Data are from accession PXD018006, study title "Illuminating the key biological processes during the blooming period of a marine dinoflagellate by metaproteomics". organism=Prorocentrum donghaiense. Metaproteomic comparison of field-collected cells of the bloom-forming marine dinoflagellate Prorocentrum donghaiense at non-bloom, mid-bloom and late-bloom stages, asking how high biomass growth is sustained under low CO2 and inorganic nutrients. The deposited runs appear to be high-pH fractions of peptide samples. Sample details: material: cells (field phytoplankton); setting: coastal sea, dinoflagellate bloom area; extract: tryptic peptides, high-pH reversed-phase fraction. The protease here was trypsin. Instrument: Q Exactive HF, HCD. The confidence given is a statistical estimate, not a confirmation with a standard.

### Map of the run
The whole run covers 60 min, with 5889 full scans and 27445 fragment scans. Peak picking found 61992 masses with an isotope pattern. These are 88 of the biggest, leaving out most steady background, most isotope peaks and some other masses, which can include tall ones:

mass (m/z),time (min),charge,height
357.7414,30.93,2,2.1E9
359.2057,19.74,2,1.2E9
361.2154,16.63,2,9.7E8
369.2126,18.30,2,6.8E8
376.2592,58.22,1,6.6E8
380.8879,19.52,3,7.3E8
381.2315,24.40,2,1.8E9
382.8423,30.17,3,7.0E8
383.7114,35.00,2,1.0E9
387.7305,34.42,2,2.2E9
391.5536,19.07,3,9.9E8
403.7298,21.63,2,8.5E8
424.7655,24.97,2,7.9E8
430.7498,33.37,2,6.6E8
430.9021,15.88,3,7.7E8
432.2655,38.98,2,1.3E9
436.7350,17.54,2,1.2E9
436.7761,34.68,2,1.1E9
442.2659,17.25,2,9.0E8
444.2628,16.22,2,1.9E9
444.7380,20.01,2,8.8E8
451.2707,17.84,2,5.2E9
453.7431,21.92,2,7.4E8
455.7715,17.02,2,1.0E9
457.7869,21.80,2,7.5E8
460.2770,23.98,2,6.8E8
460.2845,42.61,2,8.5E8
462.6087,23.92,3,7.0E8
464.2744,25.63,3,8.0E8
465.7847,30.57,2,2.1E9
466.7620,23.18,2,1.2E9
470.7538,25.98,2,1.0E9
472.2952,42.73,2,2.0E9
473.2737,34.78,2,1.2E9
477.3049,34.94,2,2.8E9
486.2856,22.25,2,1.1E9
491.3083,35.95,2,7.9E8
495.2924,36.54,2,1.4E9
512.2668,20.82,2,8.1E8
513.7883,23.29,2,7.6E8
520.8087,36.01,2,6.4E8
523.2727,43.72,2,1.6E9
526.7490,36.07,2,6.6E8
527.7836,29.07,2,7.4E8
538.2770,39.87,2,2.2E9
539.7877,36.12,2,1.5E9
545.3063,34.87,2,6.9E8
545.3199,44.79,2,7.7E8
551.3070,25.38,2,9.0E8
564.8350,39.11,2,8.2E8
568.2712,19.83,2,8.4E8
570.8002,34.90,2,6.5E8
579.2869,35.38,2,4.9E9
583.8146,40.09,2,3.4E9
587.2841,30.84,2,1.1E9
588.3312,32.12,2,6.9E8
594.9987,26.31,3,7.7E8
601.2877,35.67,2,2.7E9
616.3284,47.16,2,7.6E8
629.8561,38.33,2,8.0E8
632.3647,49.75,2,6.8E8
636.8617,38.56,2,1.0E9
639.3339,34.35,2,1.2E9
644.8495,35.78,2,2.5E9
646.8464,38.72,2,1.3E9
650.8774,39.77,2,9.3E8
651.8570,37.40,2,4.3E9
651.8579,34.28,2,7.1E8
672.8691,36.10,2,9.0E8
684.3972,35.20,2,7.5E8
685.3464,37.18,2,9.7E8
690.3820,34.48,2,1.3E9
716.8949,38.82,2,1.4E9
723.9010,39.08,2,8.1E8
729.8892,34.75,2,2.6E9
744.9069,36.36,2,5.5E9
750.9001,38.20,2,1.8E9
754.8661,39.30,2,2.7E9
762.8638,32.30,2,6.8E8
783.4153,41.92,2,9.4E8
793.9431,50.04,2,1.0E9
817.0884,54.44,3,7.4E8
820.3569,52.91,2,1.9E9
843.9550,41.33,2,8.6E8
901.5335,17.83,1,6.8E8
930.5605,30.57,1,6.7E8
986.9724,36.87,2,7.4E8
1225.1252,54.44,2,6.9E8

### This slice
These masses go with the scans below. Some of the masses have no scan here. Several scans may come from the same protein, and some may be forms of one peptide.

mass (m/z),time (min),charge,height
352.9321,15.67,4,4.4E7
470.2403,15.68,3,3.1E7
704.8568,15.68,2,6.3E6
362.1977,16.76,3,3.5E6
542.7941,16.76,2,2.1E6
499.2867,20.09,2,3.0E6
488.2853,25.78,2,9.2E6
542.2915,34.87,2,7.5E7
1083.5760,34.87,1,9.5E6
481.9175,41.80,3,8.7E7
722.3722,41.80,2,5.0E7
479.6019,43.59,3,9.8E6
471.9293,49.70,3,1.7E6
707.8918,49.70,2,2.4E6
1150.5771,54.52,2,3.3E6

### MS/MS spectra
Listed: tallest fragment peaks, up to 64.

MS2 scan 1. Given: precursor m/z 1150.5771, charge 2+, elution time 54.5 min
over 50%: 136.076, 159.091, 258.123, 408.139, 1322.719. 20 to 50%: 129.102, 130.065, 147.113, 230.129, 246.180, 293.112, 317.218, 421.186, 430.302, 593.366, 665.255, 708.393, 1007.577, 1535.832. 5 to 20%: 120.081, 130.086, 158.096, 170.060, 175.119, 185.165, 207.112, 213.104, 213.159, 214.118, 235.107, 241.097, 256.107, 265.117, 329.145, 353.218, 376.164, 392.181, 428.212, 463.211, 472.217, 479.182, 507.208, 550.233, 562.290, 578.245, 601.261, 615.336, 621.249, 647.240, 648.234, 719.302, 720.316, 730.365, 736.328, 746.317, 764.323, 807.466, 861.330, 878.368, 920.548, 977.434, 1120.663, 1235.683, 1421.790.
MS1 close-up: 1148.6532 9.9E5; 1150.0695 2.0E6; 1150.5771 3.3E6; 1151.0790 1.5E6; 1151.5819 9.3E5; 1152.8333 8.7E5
Marked peaks:
258.123  b2
136.076  imm Y
159.091  imm W
408.139  internal YED
1322.719  y12
317.218  y3
230.129  a2
593.366  y5
147.113  y1
708.393  y6
293.112  internal YE
421.186  b3
430.302  y4
665.255  b5
1007.577  y9
1535.832  y14
129.102  y1-H2O
246.180  y2
550.233  b4
235.107  internal AY
764.323  b6
214.118  internal VN
1421.790  y13
1120.663  y10
807.466  y7
130.086  y1-NH3
207.112  internal AY-CO
329.145  internal DVN
920.548  y8
265.117  internal YE-CO
647.240  b5-H2O
977.434  b8
1235.683  y11
185.165  internal LV-CO
507.208  internal YEDV
213.159  internal LV
736.328  a6
392.181  internal DYI
428.212  internal DVNV
746.317  b6-H2O
878.368  b7
Match: WAYEDVNVSDLSLVDYIAVK via the M+1 peak
ID confidence: 0.99

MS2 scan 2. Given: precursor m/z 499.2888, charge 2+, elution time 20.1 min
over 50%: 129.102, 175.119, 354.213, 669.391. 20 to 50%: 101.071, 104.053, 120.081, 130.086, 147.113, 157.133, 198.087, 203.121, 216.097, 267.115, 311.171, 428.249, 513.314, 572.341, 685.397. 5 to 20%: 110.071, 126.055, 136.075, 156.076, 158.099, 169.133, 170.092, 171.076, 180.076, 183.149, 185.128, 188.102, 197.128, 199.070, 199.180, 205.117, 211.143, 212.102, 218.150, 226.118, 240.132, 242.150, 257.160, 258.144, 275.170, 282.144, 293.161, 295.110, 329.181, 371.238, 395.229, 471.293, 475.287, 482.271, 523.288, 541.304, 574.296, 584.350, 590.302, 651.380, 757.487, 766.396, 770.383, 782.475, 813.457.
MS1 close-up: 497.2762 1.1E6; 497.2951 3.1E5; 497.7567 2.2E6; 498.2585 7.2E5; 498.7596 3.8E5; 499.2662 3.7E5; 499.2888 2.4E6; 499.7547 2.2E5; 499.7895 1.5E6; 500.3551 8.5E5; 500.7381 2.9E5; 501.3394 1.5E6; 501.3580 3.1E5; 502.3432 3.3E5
Marked peaks:
669.391  y6
129.102  y1-H2O
572.341  y5
147.113  y1
101.071  a1
198.087  b2-H2O
311.171  b3-H2O
216.097  b2
130.086  y1-NH3
523.288  b5
329.181  b3
282.144  internal PPS
188.102  a2
258.144  y2-NH3
395.229  internal SLPP
257.160  y2-H2O
275.170  y2
782.475  y7
651.380  y6-H2O
199.070  b2-NH3
475.287  y4
Match: QSLPPSLQK
ID confidence: 0.95

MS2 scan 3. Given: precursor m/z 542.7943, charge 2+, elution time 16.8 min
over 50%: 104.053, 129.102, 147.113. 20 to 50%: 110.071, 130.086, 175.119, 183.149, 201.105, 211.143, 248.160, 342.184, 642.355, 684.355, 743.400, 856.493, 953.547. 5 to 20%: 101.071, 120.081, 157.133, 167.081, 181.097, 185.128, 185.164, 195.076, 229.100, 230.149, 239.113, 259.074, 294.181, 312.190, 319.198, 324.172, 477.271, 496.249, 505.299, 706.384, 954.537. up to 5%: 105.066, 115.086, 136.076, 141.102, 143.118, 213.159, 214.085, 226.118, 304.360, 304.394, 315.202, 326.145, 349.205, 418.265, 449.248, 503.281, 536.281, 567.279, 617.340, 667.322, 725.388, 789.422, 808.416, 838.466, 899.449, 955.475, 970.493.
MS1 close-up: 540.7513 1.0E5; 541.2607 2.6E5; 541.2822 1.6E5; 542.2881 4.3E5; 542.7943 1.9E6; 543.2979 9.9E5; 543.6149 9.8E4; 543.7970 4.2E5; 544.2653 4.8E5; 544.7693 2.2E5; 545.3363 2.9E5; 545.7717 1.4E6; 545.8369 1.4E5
Marked peaks:
104.053  imm M
129.102  y1-H2O
147.113  y1
743.400  y7
130.086  y1-NH3
183.149  internal PL-CO
110.071  imm H
856.493  y8
642.355  y6
953.547  y9
248.160  y2
201.105  a2
342.184  b3
211.143  internal PL
505.299  y5
229.100  b2
230.149  y2-H2O
319.198  y3
312.190  internal PLT
324.172  b3-H2O
239.113  internal TH
477.271  y9++
294.181  internal PLT-H2O
418.265  y4
725.388  y7-H2O
326.145  internal THS
536.281  internal PLTHS
449.248  internal PLTH
667.322  b6
Match: MPLTHSVATK
ID confidence: 0.99

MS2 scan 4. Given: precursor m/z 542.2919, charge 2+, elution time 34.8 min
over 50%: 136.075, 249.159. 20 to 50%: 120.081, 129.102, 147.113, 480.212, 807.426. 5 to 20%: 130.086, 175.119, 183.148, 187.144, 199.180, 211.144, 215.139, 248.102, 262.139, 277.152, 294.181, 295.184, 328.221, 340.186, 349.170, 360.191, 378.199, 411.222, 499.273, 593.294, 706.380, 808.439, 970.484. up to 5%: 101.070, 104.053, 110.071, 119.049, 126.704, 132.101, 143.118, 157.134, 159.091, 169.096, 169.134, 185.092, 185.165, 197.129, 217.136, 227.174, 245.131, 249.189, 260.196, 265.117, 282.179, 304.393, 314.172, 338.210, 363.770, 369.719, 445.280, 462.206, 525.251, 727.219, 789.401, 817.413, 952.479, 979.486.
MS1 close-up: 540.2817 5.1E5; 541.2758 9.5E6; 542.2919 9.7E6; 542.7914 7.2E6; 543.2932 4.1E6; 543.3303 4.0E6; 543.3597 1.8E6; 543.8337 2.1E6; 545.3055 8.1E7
Marked peaks:
136.075  imm Y
249.159  a2
807.426  y7
129.102  y1-H2O
147.113  y1
480.212  y4
593.294  y5
215.139  internal TL
277.152  b2
130.086  y1-NH3
187.144  internal TL-CO
706.380  y6
328.221  internal TLI
360.191  b3-H2O
970.484  y8
262.139  y2
199.180  internal LI-CO
378.199  b3
227.174  internal LI
952.479  y8-H2O
104.053  imm M
197.129  internal TL-H2O
265.117  internal YT
462.206  y4-H2O
Match: LYTLIM(ox)ADK
ID confidence: 0.99

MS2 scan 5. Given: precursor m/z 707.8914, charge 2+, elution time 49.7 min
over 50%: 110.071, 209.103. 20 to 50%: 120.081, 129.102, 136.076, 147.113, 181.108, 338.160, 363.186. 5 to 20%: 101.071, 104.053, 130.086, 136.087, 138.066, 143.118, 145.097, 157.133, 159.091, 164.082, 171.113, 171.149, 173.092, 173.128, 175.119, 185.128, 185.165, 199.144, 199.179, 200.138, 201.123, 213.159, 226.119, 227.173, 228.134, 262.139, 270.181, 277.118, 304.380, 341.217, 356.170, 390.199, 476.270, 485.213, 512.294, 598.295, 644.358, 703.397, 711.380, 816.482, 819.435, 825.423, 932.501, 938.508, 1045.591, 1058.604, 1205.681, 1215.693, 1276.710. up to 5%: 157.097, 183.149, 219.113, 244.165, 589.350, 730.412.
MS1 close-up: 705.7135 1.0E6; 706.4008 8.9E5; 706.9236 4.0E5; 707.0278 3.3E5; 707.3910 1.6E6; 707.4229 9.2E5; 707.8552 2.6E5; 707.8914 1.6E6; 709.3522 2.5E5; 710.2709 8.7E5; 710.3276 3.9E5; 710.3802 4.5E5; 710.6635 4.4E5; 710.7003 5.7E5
Marked peaks:
110.071  imm H
209.103  b2
181.108  a2
120.081  imm F
147.113  y1
129.102  y1-H2O
363.186  y3
338.160  b3-H2O
262.139  y2
1205.681  y10
130.086  y1-NH3
485.213  b4
825.423  b7
598.295  b5
228.134  internal IN
476.270  y4
703.397  y6
938.508  b8
816.482  y7
341.217  internal IIN
1276.710  y11
356.170  b3
200.138  internal IN-CO
1058.604  y9
711.380  b6
277.118  internal FE
199.179  internal II-CO
227.173  internal II
390.199  internal FEI
589.350  y5
219.113  internal AF
Match: HAFEIINLLTDK via the M+1 peak
ID confidence: 0.99

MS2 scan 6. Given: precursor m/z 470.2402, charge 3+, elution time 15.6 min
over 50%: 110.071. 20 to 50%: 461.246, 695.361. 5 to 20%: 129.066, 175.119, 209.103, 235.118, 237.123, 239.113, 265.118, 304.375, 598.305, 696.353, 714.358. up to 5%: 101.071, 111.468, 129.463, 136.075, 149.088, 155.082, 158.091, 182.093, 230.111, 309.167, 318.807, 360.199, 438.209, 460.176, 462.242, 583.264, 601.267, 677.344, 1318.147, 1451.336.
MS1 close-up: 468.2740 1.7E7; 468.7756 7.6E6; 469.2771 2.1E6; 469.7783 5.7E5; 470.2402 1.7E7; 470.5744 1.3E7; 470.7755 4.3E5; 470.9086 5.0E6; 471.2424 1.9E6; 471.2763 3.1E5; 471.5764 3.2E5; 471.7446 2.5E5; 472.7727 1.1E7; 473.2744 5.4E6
Marked peaks:
110.071  imm H
461.246  y4
695.361  y6
598.305  y5
265.118  internal TY
235.118  internal PH
237.123  internal TY-CO
239.113  internal HT
209.103  internal AH
129.066  b2
175.119  y1
714.358  b7
583.264  b6-H2O
360.199  y3
677.344  y6-H2O
136.075  imm Y
601.267  b6
101.071  a2
182.093  b3-H2O
438.209  b5
158.091  y1-NH3
230.111  internal TQ
Match: AGAHTYLPHTQGR
ID confidence: 0.99

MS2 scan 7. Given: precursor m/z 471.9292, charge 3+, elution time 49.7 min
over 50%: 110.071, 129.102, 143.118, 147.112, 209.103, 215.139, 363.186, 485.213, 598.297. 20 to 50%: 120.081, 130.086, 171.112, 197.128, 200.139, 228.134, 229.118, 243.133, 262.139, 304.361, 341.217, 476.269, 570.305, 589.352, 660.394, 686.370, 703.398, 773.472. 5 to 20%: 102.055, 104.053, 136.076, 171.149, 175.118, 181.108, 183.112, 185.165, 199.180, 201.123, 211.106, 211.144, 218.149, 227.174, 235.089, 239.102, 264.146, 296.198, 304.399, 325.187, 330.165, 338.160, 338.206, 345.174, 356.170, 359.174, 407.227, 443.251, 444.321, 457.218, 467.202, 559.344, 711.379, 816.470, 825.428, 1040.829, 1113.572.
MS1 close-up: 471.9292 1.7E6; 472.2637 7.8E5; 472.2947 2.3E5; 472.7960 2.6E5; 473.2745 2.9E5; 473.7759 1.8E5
Marked peaks:
485.213  b4
209.103  b2
215.139  internal LT
363.186  y3
598.297  b5
110.071  imm H
147.112  y1
129.102  y1-H2O
703.398  y6
120.081  imm F
228.134  internal IN
262.139  y2
476.269  y4
200.139  internal IN-CO
243.133  internal EI
130.086  y1-NH3
589.352  y5
570.305  a5
197.128  internal LT-H2O
341.217  internal IIN
686.370  y6-NH3
338.160  b3-H2O
199.180  internal II-CO
356.170  b3
102.055  imm E
330.165  internal LTD
181.108  a2
227.174  internal II
457.218  a4
816.470  y7
443.251  internal LLTD
711.379  b6
345.174  y3-H2O
467.202  b4-H2O
825.428  b7
Match: HAFEIINLLTDK
ID confidence: 0.99

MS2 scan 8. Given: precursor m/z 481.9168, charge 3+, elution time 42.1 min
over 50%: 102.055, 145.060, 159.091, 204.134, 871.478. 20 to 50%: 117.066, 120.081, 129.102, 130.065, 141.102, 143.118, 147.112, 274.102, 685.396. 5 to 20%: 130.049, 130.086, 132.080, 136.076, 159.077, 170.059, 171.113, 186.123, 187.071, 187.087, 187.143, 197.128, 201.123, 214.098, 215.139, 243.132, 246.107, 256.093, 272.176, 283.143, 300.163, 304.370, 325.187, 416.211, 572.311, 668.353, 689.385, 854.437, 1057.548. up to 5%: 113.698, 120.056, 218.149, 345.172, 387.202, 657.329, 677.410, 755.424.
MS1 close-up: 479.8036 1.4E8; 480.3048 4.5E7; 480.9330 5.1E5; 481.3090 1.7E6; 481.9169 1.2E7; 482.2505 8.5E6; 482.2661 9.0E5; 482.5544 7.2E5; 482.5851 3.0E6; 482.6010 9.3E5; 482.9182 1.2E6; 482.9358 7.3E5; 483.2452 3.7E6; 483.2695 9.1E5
Marked peaks:
159.091  imm W
145.060  b2
204.134  y2
871.478  y7
102.055  imm E
117.066  a2
274.102  b3
129.102  y1-H2O
685.396  y6
147.112  y1
215.139  internal EL-CO
187.071  internal GE
854.437  y7-NH3
159.077  internal GE-CO
416.211  y4
130.086  y1-NH3
1057.548  y8
186.123  y2-H2O
572.311  y5
243.132  internal EL
256.093  b3-H2O
246.107  a3
Match: SGELWWLRPDGK
ID confidence: 0.99

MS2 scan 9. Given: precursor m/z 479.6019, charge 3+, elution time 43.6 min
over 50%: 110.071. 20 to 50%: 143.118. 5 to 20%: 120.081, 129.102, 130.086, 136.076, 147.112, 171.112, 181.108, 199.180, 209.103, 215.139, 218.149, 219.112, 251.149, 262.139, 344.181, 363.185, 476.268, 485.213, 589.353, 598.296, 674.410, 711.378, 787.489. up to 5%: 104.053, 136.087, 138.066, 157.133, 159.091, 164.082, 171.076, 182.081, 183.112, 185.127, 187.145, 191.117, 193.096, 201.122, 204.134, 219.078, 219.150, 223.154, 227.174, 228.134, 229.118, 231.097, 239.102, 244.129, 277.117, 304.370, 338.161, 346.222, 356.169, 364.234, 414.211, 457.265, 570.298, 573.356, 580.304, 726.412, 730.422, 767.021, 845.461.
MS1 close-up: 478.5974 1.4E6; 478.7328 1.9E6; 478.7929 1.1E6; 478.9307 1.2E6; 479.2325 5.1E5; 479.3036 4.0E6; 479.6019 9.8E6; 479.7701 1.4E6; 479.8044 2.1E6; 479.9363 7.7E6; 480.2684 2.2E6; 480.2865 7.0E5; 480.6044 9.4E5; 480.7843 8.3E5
Marked peaks:
110.071  imm H
129.102  y1-H2O
147.112  y1
120.081  imm F
209.103  b2
130.086  y1-NH3
598.296  b5
485.213  b4
251.149  internal IH
181.108  a2
711.378  b6
363.185  y3
589.353  y5
262.139  y2
219.112  internal AF
476.268  y4
199.180  internal II-CO
215.139  internal LT
277.117  internal FE
191.117  internal AF-CO
227.174  internal II
244.129  y2-H2O
726.412  y6
364.234  internal IIH
223.154  internal IH-CO
338.161  b3-H2O
570.298  a5
356.169  b3
187.145  internal LT-CO
Match: HAFEIIHLLTDK
ID confidence: 0.99

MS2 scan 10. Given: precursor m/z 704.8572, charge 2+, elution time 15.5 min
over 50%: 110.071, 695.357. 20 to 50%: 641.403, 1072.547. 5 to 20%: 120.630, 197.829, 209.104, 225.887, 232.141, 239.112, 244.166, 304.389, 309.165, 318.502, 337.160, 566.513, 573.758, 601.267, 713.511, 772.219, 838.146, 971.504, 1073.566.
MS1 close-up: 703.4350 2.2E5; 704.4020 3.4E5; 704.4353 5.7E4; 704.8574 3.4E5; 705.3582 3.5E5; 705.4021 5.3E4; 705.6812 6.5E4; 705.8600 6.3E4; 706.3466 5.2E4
Marked peaks:
695.357  y6
110.071  imm H
1072.547  y9
309.165  a4
971.504  y8
337.160  b4
601.267  b6
239.112  internal HT
209.104  internal AH
232.141  y2
Match: AGAHTYLPHTQGR
ID confidence: 0.90

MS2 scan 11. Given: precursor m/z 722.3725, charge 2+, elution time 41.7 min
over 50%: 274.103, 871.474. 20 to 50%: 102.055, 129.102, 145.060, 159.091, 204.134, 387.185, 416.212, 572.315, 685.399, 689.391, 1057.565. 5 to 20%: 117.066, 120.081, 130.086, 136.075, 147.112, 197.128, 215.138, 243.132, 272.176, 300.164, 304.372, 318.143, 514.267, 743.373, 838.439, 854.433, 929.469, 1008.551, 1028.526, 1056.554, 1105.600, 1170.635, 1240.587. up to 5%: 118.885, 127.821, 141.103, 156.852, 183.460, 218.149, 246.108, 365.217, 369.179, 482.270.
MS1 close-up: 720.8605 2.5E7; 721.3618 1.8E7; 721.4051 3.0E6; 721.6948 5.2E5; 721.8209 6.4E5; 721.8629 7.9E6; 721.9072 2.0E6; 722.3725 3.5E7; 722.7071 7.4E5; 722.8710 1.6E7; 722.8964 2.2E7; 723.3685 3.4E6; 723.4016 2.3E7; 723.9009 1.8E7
Same neutral mass as scan 8, at another charge and at about the same time. The peaks in common include scan 8's b2, b3, y1, y2, y4, y5, y6 and y7.
Marked peaks:
274.103  b3
871.474  y7
685.399  y6
204.134  y2
387.185  b4
159.091  imm W
572.315  y5
129.102  y1-H2O
145.060  b2
102.055  imm E
416.212  y4
215.138  internal EL-CO
243.132  internal EL
130.086  y1-NH3
1028.526  b8
147.112  y1
117.066  a2
1170.635  y9
369.179  b4-H2O
246.108  a3
482.270  internal LRPD
Match: SGELWWLRPDGK
ID confidence: 0.99

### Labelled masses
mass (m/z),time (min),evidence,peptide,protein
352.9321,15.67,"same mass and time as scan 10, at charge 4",AGAHTYLPHTQGR,Small ribosomal subunit protein uS7 domain-containing protein (A0ABN9WM38)
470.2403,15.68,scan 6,AGAHTYLPHTQGR,Small ribosomal subunit protein uS7 domain-containing protein (A0ABN9WM38)
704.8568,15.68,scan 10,AGAHTYLPHTQGR,Small ribosomal subunit protein uS7 domain-containing protein (A0ABN9WM38)
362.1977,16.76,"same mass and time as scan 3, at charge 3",MPLTHSVATK,methionine adenosyltransferase (A0ABN9QCR5)
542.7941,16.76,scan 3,MPLTHSVATK,methionine adenosyltransferase (A0ABN9QCR5)
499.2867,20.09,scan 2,QSLPPSLQK,60S ribosomal protein L38 (A0A7S2TF01)
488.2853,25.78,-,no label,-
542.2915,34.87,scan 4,LYTLIM(ox)ADK,60S ribosomal protein L38 (A0A7S2TF01)
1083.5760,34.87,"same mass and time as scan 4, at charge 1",LYTLIM(ox)ADK,60S ribosomal protein L38 (A0A7S2TF01)
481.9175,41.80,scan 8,SGELWWLRPDGK,a variant or close relative of methionine adenosyltransferase (A0ABN9QCR5)
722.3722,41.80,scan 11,SGELWWLRPDGK,a variant or close relative of methionine adenosyltransferase (A0ABN9QCR5)
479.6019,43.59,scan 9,HAFEIIHLLTDK,Small ribosomal subunit protein uS7 domain-containing protein (A0ABN9WM38)
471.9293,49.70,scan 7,HAFEIINLLTDK,a variant or close relative of Small ribosomal subunit protein uS7 domain-containing protein (A0ABN9WM38)
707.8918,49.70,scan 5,HAFEIINLLTDK via the M+1 peak,a variant or close relative of Small ribosomal subunit protein uS7 domain-containing protein (A0ABN9WM38)
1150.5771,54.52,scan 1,WAYEDVNVSDLSLVDYIAVK via the M+1 peak,Small ribosomal subunit protein uS7 domain-containing protein (A0ABN9WM38)

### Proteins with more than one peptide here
- Scans 1, 5, 6, 7, 9 and 10: 4 peptides of Small ribosomal subunit protein uS7 domain-containing protein (PCOR1329_LOCUS67788, A0ABN9WM38, Prorocentrum cordatum) or of its close relatives.
- Scans 2 and 4: 2 peptides of 60S ribosomal protein L38 (PMIC02512_LOCUS3965, A0A7S2TF01, Prorocentrum micans). These scans cover residues 73-81 and 89-97 of its 100 residues.
- Scans 3, 8 and 11: 2 peptides of methionine adenosyltransferase (PCOR1329_LOCUS9943, A0ABN9QCR5, Prorocentrum cordatum) or of its close relatives.